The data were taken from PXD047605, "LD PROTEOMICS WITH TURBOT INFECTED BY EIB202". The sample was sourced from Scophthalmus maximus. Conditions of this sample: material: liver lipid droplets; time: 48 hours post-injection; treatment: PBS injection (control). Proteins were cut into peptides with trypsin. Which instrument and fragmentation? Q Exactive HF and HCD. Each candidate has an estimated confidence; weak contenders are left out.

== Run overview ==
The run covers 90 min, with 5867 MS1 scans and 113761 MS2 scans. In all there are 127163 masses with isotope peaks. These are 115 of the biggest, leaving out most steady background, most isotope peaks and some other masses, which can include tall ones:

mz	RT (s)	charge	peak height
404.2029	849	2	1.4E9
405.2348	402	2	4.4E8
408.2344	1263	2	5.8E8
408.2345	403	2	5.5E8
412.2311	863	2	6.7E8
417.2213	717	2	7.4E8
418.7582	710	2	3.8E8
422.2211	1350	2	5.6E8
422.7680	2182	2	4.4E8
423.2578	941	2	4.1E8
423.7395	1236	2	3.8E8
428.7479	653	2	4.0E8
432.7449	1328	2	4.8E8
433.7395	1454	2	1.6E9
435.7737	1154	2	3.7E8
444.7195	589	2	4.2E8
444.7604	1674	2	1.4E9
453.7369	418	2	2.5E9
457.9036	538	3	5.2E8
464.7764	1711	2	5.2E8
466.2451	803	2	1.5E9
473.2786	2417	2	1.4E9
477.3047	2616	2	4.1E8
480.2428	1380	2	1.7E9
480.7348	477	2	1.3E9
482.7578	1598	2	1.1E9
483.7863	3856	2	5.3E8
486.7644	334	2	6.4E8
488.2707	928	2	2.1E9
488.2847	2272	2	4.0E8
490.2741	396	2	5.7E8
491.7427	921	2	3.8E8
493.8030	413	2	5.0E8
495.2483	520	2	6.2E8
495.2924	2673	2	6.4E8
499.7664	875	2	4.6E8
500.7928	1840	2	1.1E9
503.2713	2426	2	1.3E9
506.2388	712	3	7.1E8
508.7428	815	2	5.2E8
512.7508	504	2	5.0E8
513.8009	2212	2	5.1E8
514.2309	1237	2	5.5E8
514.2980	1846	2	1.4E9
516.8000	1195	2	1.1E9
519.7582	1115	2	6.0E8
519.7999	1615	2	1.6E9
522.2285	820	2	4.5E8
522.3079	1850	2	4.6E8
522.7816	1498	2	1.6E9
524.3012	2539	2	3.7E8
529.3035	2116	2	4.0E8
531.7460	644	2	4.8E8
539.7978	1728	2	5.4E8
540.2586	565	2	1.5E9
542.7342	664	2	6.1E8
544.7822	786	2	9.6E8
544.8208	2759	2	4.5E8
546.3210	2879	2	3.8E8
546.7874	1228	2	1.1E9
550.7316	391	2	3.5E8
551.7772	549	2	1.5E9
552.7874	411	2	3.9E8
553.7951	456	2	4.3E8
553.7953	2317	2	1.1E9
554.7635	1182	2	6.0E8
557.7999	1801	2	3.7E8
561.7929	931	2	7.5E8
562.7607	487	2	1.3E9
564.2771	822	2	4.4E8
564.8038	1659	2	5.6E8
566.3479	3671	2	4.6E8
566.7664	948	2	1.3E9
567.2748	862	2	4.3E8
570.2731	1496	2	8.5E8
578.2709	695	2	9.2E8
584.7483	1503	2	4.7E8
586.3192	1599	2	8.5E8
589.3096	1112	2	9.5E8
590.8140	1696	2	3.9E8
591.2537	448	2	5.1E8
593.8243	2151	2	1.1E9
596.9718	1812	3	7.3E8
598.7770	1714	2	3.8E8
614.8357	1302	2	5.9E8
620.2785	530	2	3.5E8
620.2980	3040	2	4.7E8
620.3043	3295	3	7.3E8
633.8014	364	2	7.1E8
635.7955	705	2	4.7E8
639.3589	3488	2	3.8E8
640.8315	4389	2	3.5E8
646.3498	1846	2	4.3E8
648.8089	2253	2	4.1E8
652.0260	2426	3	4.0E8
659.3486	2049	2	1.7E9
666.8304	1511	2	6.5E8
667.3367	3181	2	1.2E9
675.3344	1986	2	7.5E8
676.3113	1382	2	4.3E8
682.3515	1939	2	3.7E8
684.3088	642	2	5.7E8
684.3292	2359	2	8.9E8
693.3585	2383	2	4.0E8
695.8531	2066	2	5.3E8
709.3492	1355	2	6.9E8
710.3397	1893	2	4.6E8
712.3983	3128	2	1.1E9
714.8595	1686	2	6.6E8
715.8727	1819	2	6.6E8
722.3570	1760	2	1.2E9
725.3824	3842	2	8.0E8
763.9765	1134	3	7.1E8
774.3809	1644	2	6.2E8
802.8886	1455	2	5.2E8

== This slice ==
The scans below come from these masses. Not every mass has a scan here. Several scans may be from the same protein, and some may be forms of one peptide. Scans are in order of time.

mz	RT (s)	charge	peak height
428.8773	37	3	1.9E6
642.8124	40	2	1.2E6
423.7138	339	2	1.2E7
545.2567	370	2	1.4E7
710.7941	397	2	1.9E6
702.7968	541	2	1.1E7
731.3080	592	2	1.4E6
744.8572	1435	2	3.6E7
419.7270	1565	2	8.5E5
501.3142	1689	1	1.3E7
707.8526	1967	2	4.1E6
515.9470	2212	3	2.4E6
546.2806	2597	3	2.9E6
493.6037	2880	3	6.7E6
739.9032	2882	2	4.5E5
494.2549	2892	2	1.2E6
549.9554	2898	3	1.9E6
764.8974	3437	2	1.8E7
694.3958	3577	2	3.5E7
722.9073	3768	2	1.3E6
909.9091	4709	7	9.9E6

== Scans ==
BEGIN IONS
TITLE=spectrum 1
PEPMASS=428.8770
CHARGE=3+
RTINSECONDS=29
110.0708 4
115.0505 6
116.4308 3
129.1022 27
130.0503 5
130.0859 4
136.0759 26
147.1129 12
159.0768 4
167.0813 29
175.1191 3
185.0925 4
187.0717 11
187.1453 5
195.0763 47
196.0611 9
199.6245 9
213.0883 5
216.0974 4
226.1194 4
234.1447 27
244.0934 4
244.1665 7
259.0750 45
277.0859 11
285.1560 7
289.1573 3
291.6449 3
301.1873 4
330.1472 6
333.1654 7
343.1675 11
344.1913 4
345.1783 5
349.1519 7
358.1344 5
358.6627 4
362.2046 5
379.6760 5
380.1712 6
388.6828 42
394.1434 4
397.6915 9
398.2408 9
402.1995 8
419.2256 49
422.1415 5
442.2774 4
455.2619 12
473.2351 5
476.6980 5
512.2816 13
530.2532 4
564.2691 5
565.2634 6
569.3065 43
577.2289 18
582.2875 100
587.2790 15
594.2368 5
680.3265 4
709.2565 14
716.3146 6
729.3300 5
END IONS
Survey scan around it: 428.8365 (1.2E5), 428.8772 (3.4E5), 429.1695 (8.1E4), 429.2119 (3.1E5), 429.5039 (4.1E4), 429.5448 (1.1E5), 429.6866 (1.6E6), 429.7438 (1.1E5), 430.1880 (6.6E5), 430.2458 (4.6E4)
Peak assignments:
m/z 147.1129: y1
m/z 244.1665: y2
m/z 301.1873: y3
m/z 398.2408: y4
m/z 199.6245: y4^2
m/z 455.2619: y5
m/z 512.2816: y6
m/z 569.3065: y7
m/z 285.1560: y7^2
m/z 473.2351: b5
m/z 530.2532: b6
m/z 587.2790: b7
m/z 716.3146: b8
m/z 358.6627: b8^2
m/z 129.1022: y1-H2O
m/z 130.0859: y1-NH3
m/z 680.3265: y8-H2O
m/z 397.6915: y10-H2O^2
m/z 244.0934: EGG internal
Possible peptides:
#1 KTEGGGGEGGGPGPK (near certain)
From: Aspartyl/asparaginyl beta-hydroxylase-like (LOC118290937, A0A8D3AI65)

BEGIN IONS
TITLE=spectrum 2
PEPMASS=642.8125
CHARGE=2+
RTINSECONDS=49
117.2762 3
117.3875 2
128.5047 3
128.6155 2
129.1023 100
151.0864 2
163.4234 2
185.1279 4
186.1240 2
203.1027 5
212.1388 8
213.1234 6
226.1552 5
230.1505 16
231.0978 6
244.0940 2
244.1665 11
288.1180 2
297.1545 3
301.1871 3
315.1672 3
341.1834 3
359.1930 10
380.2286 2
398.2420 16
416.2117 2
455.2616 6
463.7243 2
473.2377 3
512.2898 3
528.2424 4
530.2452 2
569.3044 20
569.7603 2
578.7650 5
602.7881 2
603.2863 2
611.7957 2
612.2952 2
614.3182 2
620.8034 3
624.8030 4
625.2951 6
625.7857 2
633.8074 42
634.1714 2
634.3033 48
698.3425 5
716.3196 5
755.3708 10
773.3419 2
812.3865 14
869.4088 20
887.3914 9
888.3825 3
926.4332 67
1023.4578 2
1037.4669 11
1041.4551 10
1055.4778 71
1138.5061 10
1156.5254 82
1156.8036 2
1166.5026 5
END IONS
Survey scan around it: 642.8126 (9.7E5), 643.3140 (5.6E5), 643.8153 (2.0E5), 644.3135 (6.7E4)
Same neutral mass as scan 1, at another charge and at about the same time. Recurring here: scan 1's b5, b8, y2, y3, y4, y5, y6 and y7.
Peak assignments:
m/z 244.1665: y2
m/z 301.1871: y3
m/z 398.2420: y4
m/z 455.2616: y5
m/z 512.2898: y6
m/z 569.3044: y7
m/z 698.3425: y8
m/z 755.3708: y9
m/z 812.3865: y10
m/z 869.4088: y11
m/z 926.4332: y12
m/z 463.7243: y12^2
m/z 1055.4778: y13
m/z 528.2424: y13^2
m/z 1156.5254: y14
m/z 578.7650: y14^2
m/z 230.1505: b2
m/z 359.1930: b3
m/z 416.2117: b4
m/z 473.2377: b5
m/z 716.3196: b8
m/z 773.3419: b9
m/z 887.3914: b11
m/z 1041.4551: b13
m/z 1138.5061: b14
m/z 569.7603: b14^2
m/z 129.1023: y1-H2O
m/z 226.1552: y2-H2O
m/z 380.2286: y4-H2O
m/z 1037.4669: y13-H2O
m/z 212.1388: b2-H2O
m/z 213.1234: b2-NH3
m/z 341.1834: b3-H2O
m/z 1023.4578: b13-H2O
m/z 633.8074: parent-H2O^2
m/z 634.3033: parent-NH3^2
m/z 203.1027: TE-CO internal
m/z 231.0978: TE internal
m/z 244.0940: EGG internal
m/z 288.1180: TEG internal
Possible peptides:
#1 KTEGGGGEGGGPGPK (near certain)
From: Aspartyl/asparaginyl beta-hydroxylase-like (LOC118290937, A0A8D3AI65)

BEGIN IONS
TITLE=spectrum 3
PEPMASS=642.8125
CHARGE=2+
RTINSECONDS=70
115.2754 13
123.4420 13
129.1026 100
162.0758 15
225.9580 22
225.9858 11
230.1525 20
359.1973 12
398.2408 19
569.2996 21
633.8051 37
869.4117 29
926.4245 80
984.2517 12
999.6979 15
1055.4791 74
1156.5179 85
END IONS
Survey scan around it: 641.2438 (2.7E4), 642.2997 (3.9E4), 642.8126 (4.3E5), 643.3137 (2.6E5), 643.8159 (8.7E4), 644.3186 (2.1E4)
The same precursor as scan 2 and at about the same time. Shared peaks include that scan's b2, b3, y4, y7, y11, y12, y13 and y14.
Peak assignments:
m/z 398.2408: y4
m/z 569.2996: y7
m/z 869.4117: y11
m/z 926.4245: y12
m/z 1055.4791: y13
m/z 1156.5179: y14
m/z 230.1525: b2
m/z 359.1973: b3
m/z 129.1026: y1-H2O
m/z 633.8051: parent-H2O^2
Possible peptides:
#1 KTEGGGGEGGGPGPK (very likely)
From: Aspartyl/asparaginyl beta-hydroxylase-like (LOC118290937, A0A8D3AI65)

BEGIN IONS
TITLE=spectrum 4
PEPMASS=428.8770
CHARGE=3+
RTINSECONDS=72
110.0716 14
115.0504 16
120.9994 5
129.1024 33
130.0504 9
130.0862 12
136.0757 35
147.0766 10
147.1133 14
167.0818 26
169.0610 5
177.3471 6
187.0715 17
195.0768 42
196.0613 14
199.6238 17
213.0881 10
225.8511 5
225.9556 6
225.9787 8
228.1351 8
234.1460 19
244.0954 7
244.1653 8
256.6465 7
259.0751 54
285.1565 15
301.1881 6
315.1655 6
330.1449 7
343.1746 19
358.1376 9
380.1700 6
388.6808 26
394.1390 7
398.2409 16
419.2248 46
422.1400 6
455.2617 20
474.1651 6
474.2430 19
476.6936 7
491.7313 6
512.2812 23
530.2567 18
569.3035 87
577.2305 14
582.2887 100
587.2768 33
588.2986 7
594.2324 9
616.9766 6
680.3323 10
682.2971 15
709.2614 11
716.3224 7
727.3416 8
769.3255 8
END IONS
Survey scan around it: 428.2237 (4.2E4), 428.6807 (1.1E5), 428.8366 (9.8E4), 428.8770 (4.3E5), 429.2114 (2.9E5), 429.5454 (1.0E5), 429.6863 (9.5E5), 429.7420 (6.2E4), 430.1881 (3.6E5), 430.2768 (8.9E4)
The same precursor as scan 1. Recurring here: scan 1's y2, y3, y4, y4^2, y5, y6, y7 and y7^2.
Peak assignments:
m/z 147.1133: y1
m/z 244.1653: y2
m/z 301.1881: y3
m/z 398.2409: y4
m/z 199.6238: y4^2
m/z 455.2617: y5
m/z 228.1351: y5^2
m/z 512.2812: y6
m/z 256.6465: y6^2
m/z 569.3035: y7
m/z 285.1565: y7^2
m/z 530.2567: b6
m/z 587.2768: b7
m/z 716.3224: b8
m/z 129.1024: y1-H2O
m/z 130.0862: y1-NH3
m/z 680.3323: y8-H2O
m/z 244.0954: EGG internal
Possible peptides:
#1 KTEGGGGEGGGPGPK (near certain)
From: Aspartyl/asparaginyl beta-hydroxylase-like (LOC118290937, A0A8D3AI65)

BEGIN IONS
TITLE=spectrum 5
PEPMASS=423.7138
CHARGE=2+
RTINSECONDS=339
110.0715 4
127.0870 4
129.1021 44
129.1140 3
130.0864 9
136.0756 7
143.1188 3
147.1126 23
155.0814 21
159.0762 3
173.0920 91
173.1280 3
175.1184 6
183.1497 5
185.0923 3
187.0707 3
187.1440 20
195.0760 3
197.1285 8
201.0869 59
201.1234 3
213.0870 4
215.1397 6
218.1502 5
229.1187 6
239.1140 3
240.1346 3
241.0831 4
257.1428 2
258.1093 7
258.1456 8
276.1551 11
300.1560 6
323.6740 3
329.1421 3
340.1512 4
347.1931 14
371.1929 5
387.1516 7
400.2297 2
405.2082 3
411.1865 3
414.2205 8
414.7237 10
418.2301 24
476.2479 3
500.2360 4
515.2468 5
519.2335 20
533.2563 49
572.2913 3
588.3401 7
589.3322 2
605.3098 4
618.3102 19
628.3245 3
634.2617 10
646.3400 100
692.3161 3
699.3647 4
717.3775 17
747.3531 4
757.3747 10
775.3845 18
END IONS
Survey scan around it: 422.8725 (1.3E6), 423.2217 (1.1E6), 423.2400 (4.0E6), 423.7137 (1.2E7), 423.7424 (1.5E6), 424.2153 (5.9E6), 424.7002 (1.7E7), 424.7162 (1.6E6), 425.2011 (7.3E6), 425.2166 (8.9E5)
Peak assignments:
m/z 147.1126: y1
m/z 276.1551: y2
m/z 347.1931: y3
m/z 418.2301: y4
m/z 533.2563: y5
m/z 646.3400: y6
m/z 323.6740: y6^2
m/z 775.3845: y7
m/z 201.0869: b2
m/z 500.2360: b5
m/z 129.1021: y1-H2O
m/z 130.0864: y1-NH3
m/z 258.1456: y2-H2O
m/z 515.2468: y5-H2O
m/z 628.3245: y6-H2O
m/z 757.3747: y7-H2O
m/z 411.1865: b4-H2O
m/z 173.0920: a2
m/z 159.0762: DA-CO internal
m/z 187.0707: DA internal
m/z 201.1234: ID-CO internal
m/z 229.1187: ID internal
m/z 258.1093: DAA internal
m/z 300.1560: IDA internal
m/z 371.1929: IDAA internal
m/z 387.1516: DAAE internal
Possible peptides:
#1 AEIDAAEK (near certain)
From: Aspartyl/asparaginyl beta-hydroxylase-like (LOC118290937, A0A8D3AI65)

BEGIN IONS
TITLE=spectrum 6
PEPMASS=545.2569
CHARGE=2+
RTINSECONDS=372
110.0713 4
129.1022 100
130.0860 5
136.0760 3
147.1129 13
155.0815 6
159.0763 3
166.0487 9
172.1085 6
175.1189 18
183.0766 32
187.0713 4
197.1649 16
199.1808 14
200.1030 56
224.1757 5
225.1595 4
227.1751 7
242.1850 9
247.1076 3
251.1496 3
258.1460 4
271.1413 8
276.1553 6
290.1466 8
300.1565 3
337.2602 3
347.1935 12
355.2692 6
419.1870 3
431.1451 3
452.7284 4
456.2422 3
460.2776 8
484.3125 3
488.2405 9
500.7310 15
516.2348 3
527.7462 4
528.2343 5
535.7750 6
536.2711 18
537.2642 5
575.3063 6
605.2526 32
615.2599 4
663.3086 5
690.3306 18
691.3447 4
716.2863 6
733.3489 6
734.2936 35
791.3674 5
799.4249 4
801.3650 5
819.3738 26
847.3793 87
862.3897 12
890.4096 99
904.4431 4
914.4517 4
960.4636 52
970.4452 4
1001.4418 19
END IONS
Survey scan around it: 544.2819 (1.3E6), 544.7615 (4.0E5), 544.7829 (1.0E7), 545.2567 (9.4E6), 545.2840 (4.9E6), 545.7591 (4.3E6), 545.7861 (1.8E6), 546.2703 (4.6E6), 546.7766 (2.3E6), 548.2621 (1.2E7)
Peak assignments:
m/z 147.1129: y1
m/z 276.1553: y2
m/z 347.1935: y3
m/z 460.2776: y4
m/z 575.3063: y5
m/z 690.3306: y6
m/z 819.3738: y7
m/z 890.4096: y8
m/z 200.1030: b2
m/z 271.1413: b3
m/z 129.1022: y1-H2O
m/z 130.0860: y1-NH3
m/z 258.1460: y2-H2O
m/z 801.3650: y7-H2O
m/z 1001.4418: y9-NH3
m/z 500.7310: y9-H2O^2
m/z 183.0766: b2-NH3
m/z 172.1085: a2
m/z 300.1565: DLA internal
Possible peptides:
#1 AQAEDDLAEK (near certain)
From: Aspartyl/asparaginyl beta-hydroxylase-like (LOC118290937, A0A8D3AI65)
Apparently also in the isolation window: KLLEGEEDR, charge 2, m/z 544.78; its peaks: y1 175.1189, b2 242.1850, y2 290.1466, b3 355.2692, y3 419.1870, b4 484.3125, y5 605.2526, y6 734.2936, b7 799.4249, y7 847.3793, b8 914.4517, y8 960.4636

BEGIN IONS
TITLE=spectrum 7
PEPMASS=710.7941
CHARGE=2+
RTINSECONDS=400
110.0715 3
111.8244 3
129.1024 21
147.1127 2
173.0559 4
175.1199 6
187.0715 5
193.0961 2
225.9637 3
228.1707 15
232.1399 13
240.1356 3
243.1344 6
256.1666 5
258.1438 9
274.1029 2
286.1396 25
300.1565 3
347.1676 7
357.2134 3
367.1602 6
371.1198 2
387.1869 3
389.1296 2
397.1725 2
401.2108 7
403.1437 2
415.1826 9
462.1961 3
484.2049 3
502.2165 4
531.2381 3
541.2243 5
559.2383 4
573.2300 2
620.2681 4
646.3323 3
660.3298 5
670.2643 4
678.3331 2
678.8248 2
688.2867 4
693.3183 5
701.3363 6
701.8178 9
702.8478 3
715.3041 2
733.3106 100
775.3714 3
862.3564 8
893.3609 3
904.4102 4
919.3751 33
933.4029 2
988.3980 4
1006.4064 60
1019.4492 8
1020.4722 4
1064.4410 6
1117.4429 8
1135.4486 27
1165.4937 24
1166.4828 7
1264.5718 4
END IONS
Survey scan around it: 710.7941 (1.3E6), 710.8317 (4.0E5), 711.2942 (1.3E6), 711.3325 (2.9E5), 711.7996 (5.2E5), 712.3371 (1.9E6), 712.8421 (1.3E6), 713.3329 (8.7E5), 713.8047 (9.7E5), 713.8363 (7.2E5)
Peak assignments:
m/z 175.1199: y1
m/z 232.1399: y2
m/z 347.1676: y3
m/z 462.1961: y4
m/z 620.2681: y6
m/z 733.3106: y7
m/z 367.1602: y7^2
m/z 862.3564: y8
m/z 919.3751: y9
m/z 1006.4064: y10
m/z 1135.4486: y11
m/z 173.0559: b2
m/z 286.1396: b3
m/z 415.1826: b4
m/z 502.2165: b5
m/z 559.2383: b6
m/z 688.2867: b7
m/z 715.3041: y7-H2O
m/z 988.3980: y10-H2O
m/z 1117.4429: y11-H2O
m/z 397.1725: b4-H2O
m/z 484.2049: b5-H2O
m/z 541.2243: b6-H2O
m/z 670.2643: b7-H2O
m/z 258.1438: a3
m/z 387.1869: a4
m/z 531.2381: a6
m/z 187.0715: GE internal
m/z 243.1344: LE internal
m/z 274.1029: ESG internal
m/z 300.1565: GLE internal
m/z 389.1296: GTDD internal
m/z 403.1437: ESGE internal
Possible peptides:
#1 DGLESGEP[Oxidation]GTDDGR (very likely)
From: Aspartyl/asparaginyl beta-hydroxylase-like (LOC118290937, A0A8D3AI65)

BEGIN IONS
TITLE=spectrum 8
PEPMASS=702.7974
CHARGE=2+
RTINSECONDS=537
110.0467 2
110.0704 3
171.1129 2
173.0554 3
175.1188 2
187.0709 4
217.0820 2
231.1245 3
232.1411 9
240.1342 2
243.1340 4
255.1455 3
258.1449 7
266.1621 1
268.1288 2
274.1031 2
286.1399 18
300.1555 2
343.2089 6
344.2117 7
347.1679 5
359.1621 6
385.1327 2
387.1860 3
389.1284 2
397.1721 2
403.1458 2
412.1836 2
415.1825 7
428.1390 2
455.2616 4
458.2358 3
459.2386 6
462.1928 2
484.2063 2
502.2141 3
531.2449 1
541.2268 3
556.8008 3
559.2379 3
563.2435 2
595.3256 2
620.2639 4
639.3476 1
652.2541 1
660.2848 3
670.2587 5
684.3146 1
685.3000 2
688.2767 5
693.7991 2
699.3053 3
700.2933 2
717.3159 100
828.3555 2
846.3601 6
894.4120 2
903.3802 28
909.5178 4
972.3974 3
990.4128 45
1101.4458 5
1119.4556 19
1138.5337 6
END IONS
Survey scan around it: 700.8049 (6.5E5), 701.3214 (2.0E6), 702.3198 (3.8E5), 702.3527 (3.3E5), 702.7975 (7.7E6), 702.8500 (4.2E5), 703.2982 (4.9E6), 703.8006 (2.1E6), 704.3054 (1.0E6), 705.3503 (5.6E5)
Compared with scan 7, the neutral mass is about 15.99 Da lighter. The peaks in common include scan 7's b5, b6, b7, y1, y2, y3, y4 and y6. Shifted by that mass, divided by the ion's charge: that scan's y7 to 717.3159, y7^2 to 359.1621, y8 to 846.3601, y9 to 903.3802, y10 to 990.4128.
Peak assignments:
m/z 175.1188: y1
m/z 232.1411: y2
m/z 347.1679: y3
m/z 462.1928: y4
m/z 563.2435: y5
m/z 620.2639: y6
m/z 717.3159: y7
m/z 359.1621: y7^2
m/z 846.3601: y8
m/z 903.3802: y9
m/z 990.4128: y10
m/z 1119.4556: y11
m/z 173.0554: b2
m/z 286.1399: b3
m/z 415.1825: b4
m/z 502.2141: b5
m/z 559.2379: b6
m/z 688.2767: b7
m/z 699.3053: y7-H2O
m/z 700.2933: y7-NH3
m/z 828.3555: y8-H2O
m/z 972.3974: y10-H2O
m/z 1101.4458: y11-H2O
m/z 268.1288: b3-H2O
m/z 397.1721: b4-H2O
m/z 484.2063: b5-H2O
m/z 541.2268: b6-H2O
m/z 258.1449: a3
m/z 387.1860: a4
m/z 531.2449: a6
m/z 660.2848: a7
m/z 693.7991: parent-H2O^2
m/z 171.1129: GL internal
m/z 187.0709: GE internal
m/z 217.0820: ES internal
m/z 243.1340: LE internal
m/z 274.1031: ESG internal
m/z 300.1555: GLE internal
m/z 389.1284: GTDD internal
m/z 403.1458: ESGE internal
Possible peptides:
#1 DGLESGEPGTDDGR (near certain)
From: Aspartyl/asparaginyl beta-hydroxylase-like (LOC118290937, A0A8D3AI65)

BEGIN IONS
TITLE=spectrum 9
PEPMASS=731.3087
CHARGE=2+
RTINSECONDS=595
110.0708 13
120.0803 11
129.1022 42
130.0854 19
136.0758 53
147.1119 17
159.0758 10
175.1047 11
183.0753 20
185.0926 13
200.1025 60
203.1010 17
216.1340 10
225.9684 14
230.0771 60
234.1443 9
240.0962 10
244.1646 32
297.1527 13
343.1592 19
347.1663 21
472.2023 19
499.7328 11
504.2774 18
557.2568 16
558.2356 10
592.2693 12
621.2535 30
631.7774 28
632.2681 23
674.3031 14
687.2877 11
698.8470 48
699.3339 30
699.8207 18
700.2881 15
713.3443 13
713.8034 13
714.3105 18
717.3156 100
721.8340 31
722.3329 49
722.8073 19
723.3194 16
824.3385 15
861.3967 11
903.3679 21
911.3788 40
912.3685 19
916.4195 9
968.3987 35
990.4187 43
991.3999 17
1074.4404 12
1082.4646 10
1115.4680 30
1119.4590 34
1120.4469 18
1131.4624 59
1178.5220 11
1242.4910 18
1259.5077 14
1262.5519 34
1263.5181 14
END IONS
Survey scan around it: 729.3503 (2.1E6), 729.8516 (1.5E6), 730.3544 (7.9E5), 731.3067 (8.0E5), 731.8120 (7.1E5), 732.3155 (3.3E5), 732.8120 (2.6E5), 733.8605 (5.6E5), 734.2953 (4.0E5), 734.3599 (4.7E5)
Peak assignments:
m/z 347.1663: y3
m/z 717.3156: y7
m/z 903.3679: y9
m/z 990.4187: y10
m/z 1119.4590: y11
m/z 230.0771: b2
m/z 343.1592: b3
m/z 472.2023: b4
m/z 1115.4680: b11
m/z 700.2881: y7-NH3
m/z 824.3385: b8-H2O
m/z 722.8073: parent-NH3^2
Possible peptides:
#1 [Carbamidomethyl]-DGLESGEPGTDDGR (long shot)
From: Aspartyl/asparaginyl beta-hydroxylase-like (LOC118290937, A0A8D3AI65), if the peptide is right

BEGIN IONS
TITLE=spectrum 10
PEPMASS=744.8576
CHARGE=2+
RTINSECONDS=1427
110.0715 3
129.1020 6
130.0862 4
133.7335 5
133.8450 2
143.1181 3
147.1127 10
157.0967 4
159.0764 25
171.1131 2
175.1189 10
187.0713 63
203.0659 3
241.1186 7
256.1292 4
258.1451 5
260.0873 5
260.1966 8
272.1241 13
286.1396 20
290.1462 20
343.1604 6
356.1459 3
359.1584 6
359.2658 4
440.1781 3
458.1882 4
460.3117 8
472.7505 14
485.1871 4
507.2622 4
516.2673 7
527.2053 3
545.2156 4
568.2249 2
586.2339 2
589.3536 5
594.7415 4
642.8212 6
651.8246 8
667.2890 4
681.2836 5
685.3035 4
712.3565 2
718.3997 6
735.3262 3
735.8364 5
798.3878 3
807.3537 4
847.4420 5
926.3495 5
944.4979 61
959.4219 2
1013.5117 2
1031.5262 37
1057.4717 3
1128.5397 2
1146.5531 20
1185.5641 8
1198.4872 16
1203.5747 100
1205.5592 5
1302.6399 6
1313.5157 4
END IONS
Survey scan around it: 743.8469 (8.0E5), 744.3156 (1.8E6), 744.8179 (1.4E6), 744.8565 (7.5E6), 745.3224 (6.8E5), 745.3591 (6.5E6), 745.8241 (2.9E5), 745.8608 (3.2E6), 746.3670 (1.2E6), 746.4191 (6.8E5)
Peak assignments:
m/z 147.1127: y1
m/z 260.1966: y2
m/z 359.2658: y3
m/z 460.3117: y4
m/z 589.3536: y5
m/z 718.3997: y6
m/z 847.4420: y7
m/z 944.4979: y8
m/z 472.7505: y8^2
m/z 1031.5262: y9
m/z 516.2673: y9^2
m/z 1146.5531: y10
m/z 1203.5747: y11
m/z 1302.6399: y12
m/z 651.8246: y12^2
m/z 187.0713: b2
m/z 286.1396: b3
m/z 343.1604: b4
m/z 458.1882: b5
m/z 545.2156: b6
m/z 129.1020: y1-H2O
m/z 130.0862: y1-NH3
m/z 1013.5117: y9-H2O
m/z 507.2622: y9-H2O^2
m/z 1128.5397: y10-H2O
m/z 1185.5641: y11-H2O
m/z 642.8212: y12-H2O^2
m/z 440.1781: b5-H2O
m/z 527.2053: b6-H2O
m/z 159.0764: a2
m/z 258.1451: a3
m/z 143.1181: AV-CO internal
m/z 157.0967: VG internal
m/z 171.1131: AV internal
m/z 203.0659: DS internal
m/z 260.0873: GDS internal
m/z 272.1241: VGD internal
m/z 356.1459: PEE internal
m/z 359.1584: VGDS internal
m/z 485.1871: PEEE internal
m/z 586.2339: PEEET internal
m/z 685.3035: PEEETV internal
Possible peptides:
#1 DAVGDSPEEETVLK (near certain)
From: Aspartyl/asparaginyl beta-hydroxylase-like (LOC118290937, A0A8D3AI65)

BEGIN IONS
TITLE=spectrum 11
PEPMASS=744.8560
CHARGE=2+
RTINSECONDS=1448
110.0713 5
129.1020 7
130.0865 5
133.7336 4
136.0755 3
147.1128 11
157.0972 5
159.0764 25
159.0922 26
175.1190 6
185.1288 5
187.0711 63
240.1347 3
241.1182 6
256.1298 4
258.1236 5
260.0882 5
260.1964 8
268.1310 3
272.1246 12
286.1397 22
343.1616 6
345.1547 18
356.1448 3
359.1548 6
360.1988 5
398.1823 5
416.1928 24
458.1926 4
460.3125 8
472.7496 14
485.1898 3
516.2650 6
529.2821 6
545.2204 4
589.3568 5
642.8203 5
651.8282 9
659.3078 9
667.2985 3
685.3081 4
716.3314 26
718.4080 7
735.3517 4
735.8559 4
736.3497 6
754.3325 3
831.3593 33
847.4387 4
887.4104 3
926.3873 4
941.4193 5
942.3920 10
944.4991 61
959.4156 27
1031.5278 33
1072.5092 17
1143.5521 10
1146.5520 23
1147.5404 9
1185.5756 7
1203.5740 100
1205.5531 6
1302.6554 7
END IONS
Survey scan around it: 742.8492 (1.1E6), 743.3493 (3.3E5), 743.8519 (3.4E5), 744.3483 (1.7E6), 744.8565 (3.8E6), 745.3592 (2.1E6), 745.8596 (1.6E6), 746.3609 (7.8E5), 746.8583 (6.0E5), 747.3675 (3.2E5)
Same precursor as scan 10 and at about the same time. The peaks in common include scan 10's y8, y8^2, y9, y9^2, y10, y11, y12 and y12^2.
Peak assignments:
m/z 147.1128: y1
m/z 260.1964: y2
m/z 460.3125: y4
m/z 589.3568: y5
m/z 718.4080: y6
m/z 847.4387: y7
m/z 944.4991: y8
m/z 472.7496: y8^2
m/z 1031.5278: y9
m/z 516.2650: y9^2
m/z 1146.5520: y10
m/z 1203.5740: y11
m/z 1302.6554: y12
m/z 651.8282: y12^2
m/z 187.0711: b2
m/z 286.1397: b3
m/z 343.1616: b4
m/z 458.1926: b5
m/z 545.2204: b6
m/z 129.1020: y1-H2O
m/z 130.0865: y1-NH3
m/z 1185.5756: y11-H2O
m/z 642.8203: y12-H2O^2
m/z 268.1310: b3-H2O
m/z 159.0764: a2
m/z 735.8559: parent-H2O^2
m/z 736.3497: parent-NH3^2
m/z 157.0972: VG internal
m/z 260.0882: GDS internal
m/z 272.1246: VGD internal
m/z 356.1448: PEE internal
m/z 359.1548: VGDS internal
m/z 485.1898: PEEE internal
m/z 685.3081: PEEETV internal
Possible peptides:
#1 DAVGDSPEEETVLK (near certain)
From: Aspartyl/asparaginyl beta-hydroxylase-like (LOC118290937, A0A8D3AI65)

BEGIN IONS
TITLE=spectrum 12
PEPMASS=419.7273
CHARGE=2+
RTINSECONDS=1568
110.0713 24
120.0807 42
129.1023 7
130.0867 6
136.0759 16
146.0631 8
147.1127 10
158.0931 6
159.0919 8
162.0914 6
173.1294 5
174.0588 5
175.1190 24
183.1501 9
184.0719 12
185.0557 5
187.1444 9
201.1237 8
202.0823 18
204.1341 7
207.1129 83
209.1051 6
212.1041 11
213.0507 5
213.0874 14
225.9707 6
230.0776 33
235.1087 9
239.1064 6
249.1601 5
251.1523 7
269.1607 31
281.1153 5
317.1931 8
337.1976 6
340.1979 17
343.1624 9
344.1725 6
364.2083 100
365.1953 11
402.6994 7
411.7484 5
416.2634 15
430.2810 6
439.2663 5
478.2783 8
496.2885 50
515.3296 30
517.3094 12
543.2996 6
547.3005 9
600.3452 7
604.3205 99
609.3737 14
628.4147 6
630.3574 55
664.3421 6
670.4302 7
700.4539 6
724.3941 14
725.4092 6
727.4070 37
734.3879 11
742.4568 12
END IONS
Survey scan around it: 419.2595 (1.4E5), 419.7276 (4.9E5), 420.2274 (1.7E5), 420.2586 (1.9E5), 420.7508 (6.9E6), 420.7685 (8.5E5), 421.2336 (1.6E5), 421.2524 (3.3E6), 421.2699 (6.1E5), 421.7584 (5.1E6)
Peak assignments:
m/z 269.1607: y2
m/z 340.1979: y3
m/z 439.2663: y4
m/z 496.2885: y5
m/z 609.3737: y6
m/z 724.3941: y7
m/z 230.0776: b2
m/z 343.1624: b3
m/z 251.1523: y2-H2O
m/z 213.0507: b2-NH3
m/z 202.0823: a2
m/z 365.1953: GVAH internal
m/z 110.0713: imm. H
Possible peptides:
#1 NDLGVAHL (near certain)
From: Aspartyl/asparaginyl beta-hydroxylase-like (LOC118290937, A0A8D3AI65)

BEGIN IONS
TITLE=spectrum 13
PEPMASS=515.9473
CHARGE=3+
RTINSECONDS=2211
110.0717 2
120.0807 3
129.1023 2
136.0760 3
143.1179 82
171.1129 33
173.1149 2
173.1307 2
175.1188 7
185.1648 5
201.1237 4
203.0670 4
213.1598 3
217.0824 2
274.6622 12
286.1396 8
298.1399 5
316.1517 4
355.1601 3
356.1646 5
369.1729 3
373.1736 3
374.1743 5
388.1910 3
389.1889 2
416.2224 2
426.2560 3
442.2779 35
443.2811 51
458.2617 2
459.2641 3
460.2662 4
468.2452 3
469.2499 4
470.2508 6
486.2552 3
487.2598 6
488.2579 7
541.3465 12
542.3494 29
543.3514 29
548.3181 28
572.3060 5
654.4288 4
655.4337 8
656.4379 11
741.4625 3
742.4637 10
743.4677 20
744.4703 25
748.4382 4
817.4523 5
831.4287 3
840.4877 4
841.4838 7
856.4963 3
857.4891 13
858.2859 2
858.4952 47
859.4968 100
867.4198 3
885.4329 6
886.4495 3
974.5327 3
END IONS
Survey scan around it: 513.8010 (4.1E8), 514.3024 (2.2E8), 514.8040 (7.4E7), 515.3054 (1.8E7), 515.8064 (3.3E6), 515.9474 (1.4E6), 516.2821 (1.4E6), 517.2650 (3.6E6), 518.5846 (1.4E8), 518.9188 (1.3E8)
Peak assignments:
m/z 175.1188: y1
m/z 548.3181: y4
m/z 274.6622: y4^2
m/z 748.4382: y6
m/z 974.5327: y8
m/z 217.0824: b2
m/z 572.3060: b5
m/z 885.4329: b8
m/z 867.4198: b8-H2O
m/z 136.0760: imm. Y
Possible peptides:
#1 SENKIPESIPYLR (likely)
From: Aspartyl/asparaginyl beta-hydroxylase-like (LOC118290937, A0A8D3AI65), if the peptide is right

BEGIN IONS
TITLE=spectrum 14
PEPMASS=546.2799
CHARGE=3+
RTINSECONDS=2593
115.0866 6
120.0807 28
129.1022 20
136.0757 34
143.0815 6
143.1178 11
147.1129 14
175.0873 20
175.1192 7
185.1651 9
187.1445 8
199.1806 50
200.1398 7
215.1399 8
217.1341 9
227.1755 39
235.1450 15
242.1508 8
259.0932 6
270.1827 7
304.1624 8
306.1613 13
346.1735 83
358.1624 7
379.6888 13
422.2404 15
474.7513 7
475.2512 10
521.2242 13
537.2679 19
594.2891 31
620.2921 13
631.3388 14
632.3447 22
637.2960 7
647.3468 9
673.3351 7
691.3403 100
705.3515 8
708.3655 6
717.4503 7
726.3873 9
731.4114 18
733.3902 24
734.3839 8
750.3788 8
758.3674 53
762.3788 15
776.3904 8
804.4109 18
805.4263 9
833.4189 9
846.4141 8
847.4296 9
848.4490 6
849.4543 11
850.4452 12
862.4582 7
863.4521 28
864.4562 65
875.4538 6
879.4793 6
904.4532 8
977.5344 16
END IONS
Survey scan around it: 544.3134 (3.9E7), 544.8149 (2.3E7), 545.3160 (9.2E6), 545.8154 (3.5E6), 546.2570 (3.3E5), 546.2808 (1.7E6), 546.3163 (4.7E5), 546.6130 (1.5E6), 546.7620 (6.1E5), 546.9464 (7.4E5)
Peak assignments:
m/z 147.1129: y1
m/z 422.2404: y4
m/z 537.2679: y5
m/z 594.2891: y6
m/z 691.3403: y7
m/z 346.1735: y7^2
m/z 762.3788: y8
m/z 833.4189: y9
m/z 904.4532: y10
m/z 521.2242: b4
m/z 620.2921: b5
m/z 804.4109: b7
m/z 875.4538: b8
m/z 129.1022: y1-H2O
m/z 200.1398: y2-H2O
m/z 235.1450: a2
m/z 115.0866: AA-CO internal
m/z 143.0815: AA internal
m/z 259.0932: EE internal
m/z 358.1624: EEV internal
m/z 120.0807: imm. F
m/z 136.0757: imm. Y
Possible peptides:
#1 VYEEVLAAAPGN[Deamidated]GFAK (near certain)
From: Aspartyl/asparaginyl beta-hydroxylase-like (LOC118290937, A0A8D3AI65)

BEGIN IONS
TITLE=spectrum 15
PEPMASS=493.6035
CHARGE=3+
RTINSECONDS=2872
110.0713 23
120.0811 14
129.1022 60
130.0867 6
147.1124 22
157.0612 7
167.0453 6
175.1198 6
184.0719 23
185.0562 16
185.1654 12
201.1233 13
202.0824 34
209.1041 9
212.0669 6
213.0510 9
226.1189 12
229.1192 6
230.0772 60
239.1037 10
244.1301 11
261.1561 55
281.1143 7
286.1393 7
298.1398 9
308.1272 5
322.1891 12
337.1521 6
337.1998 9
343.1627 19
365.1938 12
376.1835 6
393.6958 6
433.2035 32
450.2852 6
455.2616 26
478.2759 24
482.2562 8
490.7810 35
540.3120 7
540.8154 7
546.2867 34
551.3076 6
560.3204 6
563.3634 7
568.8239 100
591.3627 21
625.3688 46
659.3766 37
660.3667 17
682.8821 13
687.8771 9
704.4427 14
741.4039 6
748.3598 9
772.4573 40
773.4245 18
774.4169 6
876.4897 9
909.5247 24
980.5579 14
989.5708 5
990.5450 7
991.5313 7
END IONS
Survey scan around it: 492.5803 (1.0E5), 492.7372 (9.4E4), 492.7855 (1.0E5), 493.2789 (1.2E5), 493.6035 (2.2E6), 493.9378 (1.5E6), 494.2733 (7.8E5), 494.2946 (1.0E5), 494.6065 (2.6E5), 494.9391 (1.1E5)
Against scan 12, the neutral mass is about 640.35 Da heavier. Recurring here: scan 12's b2 and b3. Moved by the same mass: that scan's y2 to 909.5247 (y8 here), y3 to 980.5579 (y9 here).
Peak assignments:
m/z 147.1124: y1
m/z 261.1561: y2
m/z 376.1835: y3
m/z 433.2035: y4
m/z 546.2867: y5
m/z 659.3766: y6
m/z 772.4573: y7
m/z 909.5247: y8
m/z 455.2616: y8^2
m/z 980.5579: y9
m/z 490.7810: y9^2
m/z 540.3120: y10^2
m/z 568.8239: y11^2
m/z 625.3688: y12^2
m/z 682.8821: y13^2
m/z 230.0772: b2
m/z 343.1627: b3
m/z 129.1022: y1-H2O
m/z 130.0867: y1-NH3
m/z 244.1301: y2-NH3
m/z 560.3204: y11-NH3^2
m/z 212.0669: b2-H2O
m/z 213.0510: b2-NH3
m/z 202.0824: a2
m/z 201.1233: DL-CO internal
m/z 209.1041: AH internal
m/z 229.1192: DL internal
m/z 286.1393: DLG internal
m/z 322.1891: AHL internal
m/z 365.1938: GVAH internal
m/z 110.0713: imm. H
m/z 540.8154: y10^2+i
Possible peptides:
#1 NDLGVAHLLLGDNK (near certain)
From: Aspartyl/asparaginyl beta-hydroxylase-like (LOC118290937, A0A8D3AI65)

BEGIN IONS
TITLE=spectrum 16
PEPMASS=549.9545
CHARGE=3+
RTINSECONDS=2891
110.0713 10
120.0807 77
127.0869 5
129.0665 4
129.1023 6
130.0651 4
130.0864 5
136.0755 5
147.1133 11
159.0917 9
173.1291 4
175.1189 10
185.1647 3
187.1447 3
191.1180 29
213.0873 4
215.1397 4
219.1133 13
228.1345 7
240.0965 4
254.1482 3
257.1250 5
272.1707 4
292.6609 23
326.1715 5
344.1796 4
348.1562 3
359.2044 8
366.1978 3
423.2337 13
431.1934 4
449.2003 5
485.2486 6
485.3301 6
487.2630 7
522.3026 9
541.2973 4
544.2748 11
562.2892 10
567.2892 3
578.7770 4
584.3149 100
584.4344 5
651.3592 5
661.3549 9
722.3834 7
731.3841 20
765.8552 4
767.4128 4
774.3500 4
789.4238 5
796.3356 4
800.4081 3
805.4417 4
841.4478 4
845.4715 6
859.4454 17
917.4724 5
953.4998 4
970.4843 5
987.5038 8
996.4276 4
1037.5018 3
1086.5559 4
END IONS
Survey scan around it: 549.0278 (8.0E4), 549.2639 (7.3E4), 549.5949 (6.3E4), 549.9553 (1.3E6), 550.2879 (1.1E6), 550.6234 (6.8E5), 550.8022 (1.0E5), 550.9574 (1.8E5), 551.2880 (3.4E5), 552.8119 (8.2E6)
Peak assignments:
m/z 175.1189: y1
m/z 272.1707: y2
m/z 359.2044: y3
m/z 487.2630: y4
m/z 584.3149: y5
m/z 292.6609: y5^2
m/z 731.3841: y6
m/z 366.1978: y6^2
m/z 859.4454: y7
m/z 987.5038: y8
m/z 1086.5559: y9
m/z 219.1133: b2
m/z 348.1562: b3
m/z 449.2003: b4
m/z 562.2892: b5
m/z 661.3549: b6
m/z 789.4238: b7
m/z 917.4724: b8
m/z 567.2892: y5-NH3
m/z 970.4843: y8-NH3
m/z 485.2486: y8-H2O^2
m/z 431.1934: b4-H2O
m/z 191.1180: a2
m/z 544.2748: parent-NH3^3
m/z 187.1447: TL-CO internal
m/z 215.1397: TL internal
m/z 228.1345: VQ internal
m/z 257.1250: QQ internal
m/z 326.1715: ETL-H2O internal
m/z 344.1796: ETL internal
m/z 120.0807: imm. F
Possible peptides:
#1 AFETLVQQFPQSPR (near certain)
From: Aspartyl/asparaginyl beta-hydroxylase-like (LOC118290937, A0A8D3AI65)

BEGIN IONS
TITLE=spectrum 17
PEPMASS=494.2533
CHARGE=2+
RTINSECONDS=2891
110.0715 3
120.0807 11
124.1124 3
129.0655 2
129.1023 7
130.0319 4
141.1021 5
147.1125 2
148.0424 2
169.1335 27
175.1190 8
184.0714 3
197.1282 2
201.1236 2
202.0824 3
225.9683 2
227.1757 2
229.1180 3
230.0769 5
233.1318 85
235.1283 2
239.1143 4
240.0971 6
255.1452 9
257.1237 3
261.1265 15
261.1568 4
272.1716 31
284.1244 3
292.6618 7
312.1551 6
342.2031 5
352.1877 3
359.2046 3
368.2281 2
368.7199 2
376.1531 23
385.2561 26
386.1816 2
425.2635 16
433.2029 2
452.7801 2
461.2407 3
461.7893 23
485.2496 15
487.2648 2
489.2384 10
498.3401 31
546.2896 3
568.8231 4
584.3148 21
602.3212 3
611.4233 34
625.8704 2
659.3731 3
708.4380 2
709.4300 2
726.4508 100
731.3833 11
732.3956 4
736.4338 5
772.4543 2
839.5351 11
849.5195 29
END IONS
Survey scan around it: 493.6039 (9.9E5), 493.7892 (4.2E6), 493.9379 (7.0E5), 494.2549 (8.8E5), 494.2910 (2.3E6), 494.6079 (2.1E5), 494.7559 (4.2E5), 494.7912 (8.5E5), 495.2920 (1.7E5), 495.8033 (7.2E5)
Against scan 16, the neutral mass is about 660.35 Da lighter. The peaks in common include that scan's y1, y2, y3, y4, y5, y5^2 and y6. Moved by the same mass: scan 16's b8 to 257.1237 (b2 here).
Peak assignments:
m/z 175.1190: y1
m/z 272.1716: y2
m/z 359.2046: y3
m/z 487.2648: y4
m/z 584.3148: y5
m/z 292.6618: y5^2
m/z 731.3833: y6
m/z 257.1237: b2
m/z 255.1452: y2-NH3
m/z 235.1283: y4-H2O^2
m/z 239.1143: b2-H2O
m/z 240.0971: b2-NH3
m/z 386.1816: b3-H2O
m/z 485.2496: parent-H2O^2
m/z 120.0807: imm. F
Possible peptides:
#1 QQFPQSPR (near certain)
From: Aspartyl/asparaginyl beta-hydroxylase-like (LOC118290937, A0A8D3AI65)

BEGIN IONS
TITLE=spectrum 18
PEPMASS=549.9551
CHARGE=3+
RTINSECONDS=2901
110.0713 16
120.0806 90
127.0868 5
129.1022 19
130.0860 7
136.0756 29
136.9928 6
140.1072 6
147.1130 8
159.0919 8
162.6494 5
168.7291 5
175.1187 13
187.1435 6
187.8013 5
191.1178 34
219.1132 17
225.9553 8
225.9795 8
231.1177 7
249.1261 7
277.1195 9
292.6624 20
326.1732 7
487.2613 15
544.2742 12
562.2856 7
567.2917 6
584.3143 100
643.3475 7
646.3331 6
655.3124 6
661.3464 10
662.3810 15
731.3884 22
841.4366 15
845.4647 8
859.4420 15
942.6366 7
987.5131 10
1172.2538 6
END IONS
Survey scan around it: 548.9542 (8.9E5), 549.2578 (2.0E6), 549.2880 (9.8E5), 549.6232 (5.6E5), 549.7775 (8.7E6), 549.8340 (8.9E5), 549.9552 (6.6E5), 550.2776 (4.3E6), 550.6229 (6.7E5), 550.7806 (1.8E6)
The same precursor as scan 16 and at about the same time. The peaks in common include that scan's b6, y1, y4, y5, y5^2, y6, y7 and y8.
Peak assignments:
m/z 175.1187: y1
m/z 487.2613: y4
m/z 584.3143: y5
m/z 292.6624: y5^2
m/z 731.3884: y6
m/z 859.4420: y7
m/z 987.5131: y8
m/z 219.1132: b2
m/z 562.2856: b5
m/z 661.3464: b6
m/z 567.2917: y5-NH3
m/z 841.4366: y7-H2O
m/z 643.3475: b6-H2O
m/z 191.1178: a2
m/z 544.2742: parent-NH3^3
m/z 277.1195: FE internal
m/z 120.0806: imm. F
Possible peptides:
#1 AFETLVQQFPQSPR (near certain)
From: Aspartyl/asparaginyl beta-hydroxylase-like (LOC118290937, A0A8D3AI65)

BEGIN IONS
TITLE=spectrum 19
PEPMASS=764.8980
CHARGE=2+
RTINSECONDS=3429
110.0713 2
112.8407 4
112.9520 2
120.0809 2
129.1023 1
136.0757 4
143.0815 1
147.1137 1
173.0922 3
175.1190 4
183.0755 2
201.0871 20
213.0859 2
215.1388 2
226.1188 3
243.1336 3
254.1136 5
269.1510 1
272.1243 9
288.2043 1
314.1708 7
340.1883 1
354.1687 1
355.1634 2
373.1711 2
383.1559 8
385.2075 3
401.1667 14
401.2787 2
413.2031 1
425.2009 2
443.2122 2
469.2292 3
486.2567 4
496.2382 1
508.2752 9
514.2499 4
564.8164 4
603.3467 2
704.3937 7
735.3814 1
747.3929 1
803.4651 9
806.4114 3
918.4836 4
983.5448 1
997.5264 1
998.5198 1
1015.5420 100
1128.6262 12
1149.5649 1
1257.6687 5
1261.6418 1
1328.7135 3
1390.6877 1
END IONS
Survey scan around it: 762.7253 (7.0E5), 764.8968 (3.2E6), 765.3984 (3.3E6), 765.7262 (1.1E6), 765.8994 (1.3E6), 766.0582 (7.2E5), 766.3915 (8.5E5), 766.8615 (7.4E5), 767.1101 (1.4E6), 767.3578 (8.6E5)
Peak assignments:
m/z 175.1190: y1
m/z 288.2043: y2
m/z 603.3467: y5
m/z 704.3937: y6
m/z 803.4651: y7
m/z 918.4836: y8
m/z 1015.5420: y9
m/z 508.2752: y9^2
m/z 1128.6262: y10
m/z 564.8164: y10^2
m/z 1257.6687: y11
m/z 1328.7135: y12
m/z 201.0871: b2
m/z 272.1243: b3
m/z 401.1667: b4
m/z 514.2499: b5
m/z 997.5264: y9-H2O
m/z 998.5198: y9-NH3
m/z 183.0755: b2-H2O
m/z 254.1136: b3-H2O
m/z 383.1559: b4-H2O
m/z 496.2382: b5-H2O
m/z 173.0922: a2
m/z 373.1711: a4
m/z 486.2567: a5
m/z 143.0815: AA internal
m/z 213.0859: PD internal
m/z 215.1388: EL-CO internal
m/z 243.1336: EL internal
m/z 314.1708: AEL internal
m/z 340.1883: ELP internal
m/z 385.2075: AAEL internal
m/z 413.2031: PDVT internal
Possible peptides:
#1 EAAELPDVTSDLLR (near certain)
From: Aspartyl/asparaginyl beta-hydroxylase-like (LOC118290937, A0A8D3AI65)
Apparently also in the isolation window: HQIVEQAVEDYAESVHLLSK, charge 3, m/z 765.72; its peaks: y1 147.1137, b6 735.3814, b7 806.4114, y11 1261.6418, y12 1390.6877

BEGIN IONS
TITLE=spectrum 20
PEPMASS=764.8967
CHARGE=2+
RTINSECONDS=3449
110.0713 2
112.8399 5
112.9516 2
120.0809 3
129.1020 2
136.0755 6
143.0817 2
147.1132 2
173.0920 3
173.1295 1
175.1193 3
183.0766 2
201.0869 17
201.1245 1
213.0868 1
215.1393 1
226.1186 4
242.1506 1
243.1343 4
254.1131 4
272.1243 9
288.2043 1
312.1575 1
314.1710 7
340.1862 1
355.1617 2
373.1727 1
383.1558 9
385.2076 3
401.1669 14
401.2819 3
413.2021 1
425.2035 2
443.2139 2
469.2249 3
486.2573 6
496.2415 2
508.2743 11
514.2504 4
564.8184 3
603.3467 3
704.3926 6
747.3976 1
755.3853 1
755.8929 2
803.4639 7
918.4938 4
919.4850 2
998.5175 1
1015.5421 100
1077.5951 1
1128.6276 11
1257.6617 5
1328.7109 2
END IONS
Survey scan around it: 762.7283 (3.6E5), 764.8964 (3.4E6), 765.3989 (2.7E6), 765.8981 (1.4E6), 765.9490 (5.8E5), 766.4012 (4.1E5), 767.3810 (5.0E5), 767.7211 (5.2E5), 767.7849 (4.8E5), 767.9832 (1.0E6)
Same precursor as scan 19 and at about the same time. The peaks in common include scan 19's y7, y8, y9, y9^2, y10, y10^2, y11 and y12.
Peak assignments:
m/z 175.1193: y1
m/z 288.2043: y2
m/z 603.3467: y5
m/z 704.3926: y6
m/z 803.4639: y7
m/z 918.4938: y8
m/z 1015.5421: y9
m/z 508.2743: y9^2
m/z 1128.6276: y10
m/z 564.8184: y10^2
m/z 1257.6617: y11
m/z 1328.7109: y12
m/z 201.0869: b2
m/z 272.1243: b3
m/z 401.1669: b4
m/z 514.2504: b5
m/z 998.5175: y9-NH3
m/z 183.0766: b2-H2O
m/z 254.1131: b3-H2O
m/z 383.1558: b4-H2O
m/z 496.2415: b5-H2O
m/z 173.0920: a2
m/z 373.1727: a4
m/z 486.2573: a5
m/z 755.8929: parent-H2O^2
m/z 143.0817: AA internal
m/z 173.1295: VT-CO internal
m/z 201.1245: VT internal
m/z 213.0868: PD internal
m/z 215.1393: EL-CO internal
m/z 243.1343: EL internal
m/z 312.1575: PDV internal
m/z 314.1710: AEL internal
m/z 340.1862: ELP internal
m/z 385.2076: AAEL internal
m/z 413.2021: PDVT internal
Possible peptides:
#1 EAAELPDVTSDLLR (near certain)
From: Aspartyl/asparaginyl beta-hydroxylase-like (LOC118290937, A0A8D3AI65)

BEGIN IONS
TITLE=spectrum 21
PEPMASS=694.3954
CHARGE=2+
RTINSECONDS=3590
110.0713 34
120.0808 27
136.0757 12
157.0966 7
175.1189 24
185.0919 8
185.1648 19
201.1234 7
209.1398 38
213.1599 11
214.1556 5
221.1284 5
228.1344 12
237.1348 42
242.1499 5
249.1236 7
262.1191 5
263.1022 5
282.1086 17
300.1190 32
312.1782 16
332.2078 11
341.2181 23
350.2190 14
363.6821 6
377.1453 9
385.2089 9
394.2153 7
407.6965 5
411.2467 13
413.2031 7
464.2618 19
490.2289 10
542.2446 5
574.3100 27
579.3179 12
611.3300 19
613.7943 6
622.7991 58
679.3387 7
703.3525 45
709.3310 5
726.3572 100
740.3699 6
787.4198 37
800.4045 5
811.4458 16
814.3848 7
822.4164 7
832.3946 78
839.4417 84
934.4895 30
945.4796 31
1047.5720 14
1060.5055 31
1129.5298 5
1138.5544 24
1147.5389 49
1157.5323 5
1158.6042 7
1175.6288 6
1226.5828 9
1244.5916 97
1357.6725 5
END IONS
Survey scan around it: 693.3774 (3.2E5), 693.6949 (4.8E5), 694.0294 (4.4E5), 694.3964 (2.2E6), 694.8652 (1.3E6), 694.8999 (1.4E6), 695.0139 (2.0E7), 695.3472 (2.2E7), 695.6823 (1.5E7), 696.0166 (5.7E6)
Peak assignments:
m/z 787.4198: y7
m/z 394.2153: y7^2
m/z 934.4895: y8
m/z 1047.5720: y9
m/z 1175.6288: y10
m/z 213.1599: b2
m/z 341.2181: b3
m/z 385.2089: y7-H2O^2
m/z 1158.6042: y10-NH3
m/z 579.3179: y10-H2O^2
m/z 185.1648: a2
m/z 120.0808: imm. F
Possible peptides:
#1 LVQIFPEDVSLK (very likely)
From: Aspartyl/asparaginyl beta-hydroxylase-like (LOC118290937, A0A8D3AI65)
Apparently also in the isolation window: HVINFDLPSDIEEYVHR, charge 3, m/z 695.01; its peaks: y1 175.1189, b2 237.1348, y2 312.1782, b3 350.2190, y3 411.2467, b4 464.2618, y4 574.3100, b5 611.3300, y5 703.3525, b6 726.3572, y6 832.3946, b7 839.4417, y7 945.4796, y8 1060.5055, b10 1138.5544, y9 1147.5389, y10 1244.5916, y11 1357.6725

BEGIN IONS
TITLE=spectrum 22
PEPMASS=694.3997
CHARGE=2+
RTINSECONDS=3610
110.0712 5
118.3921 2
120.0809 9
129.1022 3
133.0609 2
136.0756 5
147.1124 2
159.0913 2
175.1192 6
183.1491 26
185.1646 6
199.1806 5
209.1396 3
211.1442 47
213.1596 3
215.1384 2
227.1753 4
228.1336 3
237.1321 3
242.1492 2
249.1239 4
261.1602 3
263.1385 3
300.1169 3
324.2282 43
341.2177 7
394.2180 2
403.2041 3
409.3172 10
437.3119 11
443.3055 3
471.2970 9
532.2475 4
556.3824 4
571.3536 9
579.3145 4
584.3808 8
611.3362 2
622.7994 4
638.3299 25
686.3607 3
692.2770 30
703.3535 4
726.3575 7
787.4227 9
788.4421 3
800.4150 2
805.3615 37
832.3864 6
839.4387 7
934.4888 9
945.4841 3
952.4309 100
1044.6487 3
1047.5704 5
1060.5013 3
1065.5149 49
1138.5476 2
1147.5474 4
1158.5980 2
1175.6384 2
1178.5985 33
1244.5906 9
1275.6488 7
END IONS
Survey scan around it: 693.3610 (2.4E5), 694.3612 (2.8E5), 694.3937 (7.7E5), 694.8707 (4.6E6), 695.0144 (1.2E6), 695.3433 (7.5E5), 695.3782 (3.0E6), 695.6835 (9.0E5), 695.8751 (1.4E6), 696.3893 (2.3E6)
The same precursor as scan 21 and at about the same time. The peaks in common include scan 21's b2, b3, y7, y7^2, y8, y9 and y10.
Peak assignments:
m/z 147.1124: y1
m/z 787.4227: y7
m/z 394.2180: y7^2
m/z 934.4888: y8
m/z 1047.5704: y9
m/z 1175.6384: y10
m/z 213.1596: b2
m/z 341.2177: b3
m/z 129.1022: y1-H2O
m/z 1158.5980: y10-NH3
m/z 579.3145: y10-H2O^2
m/z 185.1646: a2
m/z 120.0809: imm. F
Possible peptides:
#1 LVQIFPEDVSLK (very likely)
From: Aspartyl/asparaginyl beta-hydroxylase-like (LOC118290937, A0A8D3AI65)
Apparently also in the isolation window: LPLIFIC[Carbamidomethyl]ENNR, charge 2, m/z 694.87; its peaks: y1 175.1192, b2 211.1442, b3 324.2282, y3 403.2041, b4 437.3119, y4 532.2475, b5 584.3808, y5 692.2770, y6 805.3615, y7 952.4309, y8 1065.5149, y9 1178.5985, y10 1275.6488

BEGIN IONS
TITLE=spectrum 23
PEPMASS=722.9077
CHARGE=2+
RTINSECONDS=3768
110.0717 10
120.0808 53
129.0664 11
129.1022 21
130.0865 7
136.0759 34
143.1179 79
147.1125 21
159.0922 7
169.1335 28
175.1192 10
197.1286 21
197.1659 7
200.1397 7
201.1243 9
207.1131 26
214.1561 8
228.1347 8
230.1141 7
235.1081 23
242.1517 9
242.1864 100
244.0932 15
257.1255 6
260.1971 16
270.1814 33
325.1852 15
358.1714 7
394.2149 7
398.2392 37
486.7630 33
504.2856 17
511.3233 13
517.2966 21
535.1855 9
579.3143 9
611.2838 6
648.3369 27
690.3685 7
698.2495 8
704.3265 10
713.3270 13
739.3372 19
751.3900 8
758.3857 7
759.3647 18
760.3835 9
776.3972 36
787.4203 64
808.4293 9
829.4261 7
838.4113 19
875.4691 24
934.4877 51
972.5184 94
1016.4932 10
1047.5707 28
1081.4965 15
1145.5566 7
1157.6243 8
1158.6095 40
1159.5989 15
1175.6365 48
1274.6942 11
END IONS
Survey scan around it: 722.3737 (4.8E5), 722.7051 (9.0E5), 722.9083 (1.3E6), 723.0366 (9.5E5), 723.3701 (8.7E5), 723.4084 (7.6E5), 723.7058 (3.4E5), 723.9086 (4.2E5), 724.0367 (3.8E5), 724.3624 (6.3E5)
Relative to scan 22, this peptide measures about 57.02 Da heavier. The peaks in common include scan 22's y1, y7, y7^2, y8, y9 and y10. Moved by the same mass: scan 22's b2 to 270.1814, b3 to 398.2392.
Peak assignments:
m/z 147.1125: y1
m/z 260.1971: y2
m/z 690.3685: y6
m/z 787.4203: y7
m/z 394.2149: y7^2
m/z 934.4877: y8
m/z 1047.5707: y9
m/z 1175.6365: y10
m/z 1274.6942: y11
m/z 270.1814: b2
m/z 398.2392: b3
m/z 511.3233: b4
m/z 129.1022: y1-H2O
m/z 130.0865: y1-NH3
m/z 1157.6243: y10-H2O
m/z 1158.6095: y10-NH3
m/z 579.3143: y10-H2O^2
m/z 143.1179: a1
m/z 242.1864: a2
m/z 200.1397: VQ-CO internal
m/z 201.1243: SL internal
m/z 214.1561: QI-CO internal
m/z 228.1347: VQ internal
m/z 242.1517: QI internal
m/z 120.0808: imm. F
Possible peptides:
#1 [Carbamidomethyl]-LVQIFPEDVSLK (very likely)
From: Aspartyl/asparaginyl beta-hydroxylase-like (LOC118290937, A0A8D3AI65)

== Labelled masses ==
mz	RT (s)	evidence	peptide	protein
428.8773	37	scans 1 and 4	KTEGGGGEGGGPGPK	Aspartyl/asparaginyl beta-hydroxylase-like (A0A8D3AI65)
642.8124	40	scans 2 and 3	KTEGGGGEGGGPGPK	Aspartyl/asparaginyl beta-hydroxylase-like (A0A8D3AI65)
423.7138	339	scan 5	AEIDAAEK	Aspartyl/asparaginyl beta-hydroxylase-like (A0A8D3AI65)
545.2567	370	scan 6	AQAEDDLAEK	Aspartyl/asparaginyl beta-hydroxylase-like (A0A8D3AI65)
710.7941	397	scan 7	DGLESGEP[Oxidation]GTDDGR	Aspartyl/asparaginyl beta-hydroxylase-like (A0A8D3AI65)
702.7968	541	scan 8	DGLESGEPGTDDGR	Aspartyl/asparaginyl beta-hydroxylase-like (A0A8D3AI65)
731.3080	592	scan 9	[Carbamidomethyl]-DGLESGEPGTDDGR (only a guess)	Aspartyl/asparaginyl beta-hydroxylase-like (A0A8D3AI65), if the peptide is right
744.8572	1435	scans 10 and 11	DAVGDSPEEETVLK	Aspartyl/asparaginyl beta-hydroxylase-like (A0A8D3AI65)
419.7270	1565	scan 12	NDLGVAHL	Aspartyl/asparaginyl beta-hydroxylase-like (A0A8D3AI65)
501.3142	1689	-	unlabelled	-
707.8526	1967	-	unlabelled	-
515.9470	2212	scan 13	SENKIPESIPYLR (uncertain)	Aspartyl/asparaginyl beta-hydroxylase-like (A0A8D3AI65), if the peptide is right
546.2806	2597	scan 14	VYEEVLAAAPGN[Deamidated]GFAK	Aspartyl/asparaginyl beta-hydroxylase-like (A0A8D3AI65)
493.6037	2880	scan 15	NDLGVAHLLLGDNK	Aspartyl/asparaginyl beta-hydroxylase-like (A0A8D3AI65)
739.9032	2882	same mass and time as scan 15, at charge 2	NDLGVAHLLLGDNK	Aspartyl/asparaginyl beta-hydroxylase-like (A0A8D3AI65)
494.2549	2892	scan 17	QQFPQSPR	Aspartyl/asparaginyl beta-hydroxylase-like (A0A8D3AI65)
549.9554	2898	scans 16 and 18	AFETLVQQFPQSPR	Aspartyl/asparaginyl beta-hydroxylase-like (A0A8D3AI65)
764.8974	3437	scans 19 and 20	EAAELPDVTSDLLR	Aspartyl/asparaginyl beta-hydroxylase-like (A0A8D3AI65)
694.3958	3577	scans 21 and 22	LVQIFPEDVSLK	Aspartyl/asparaginyl beta-hydroxylase-like (A0A8D3AI65)
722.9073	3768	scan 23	[Carbamidomethyl]-LVQIFPEDVSLK	Aspartyl/asparaginyl beta-hydroxylase-like (A0A8D3AI65)
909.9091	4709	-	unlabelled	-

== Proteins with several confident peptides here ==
- Scans 1, 2, 3, 4, 5, 6, 7, 8, 10, 11, 12, 14, 15, 16, 17, 18, 19, 20, 21, 22 and 23: 12 peptides of Aspartyl/asparaginyl beta-hydroxylase-like (LOC118290937, A0A8D3AI65). These scans cover residues 59-73, 148-161, 340-347, 360-373, 379-388, 404-417, 443-468, 473-488 and 510-523 of its 755 residues. Scans 9 and 13 may belong here too.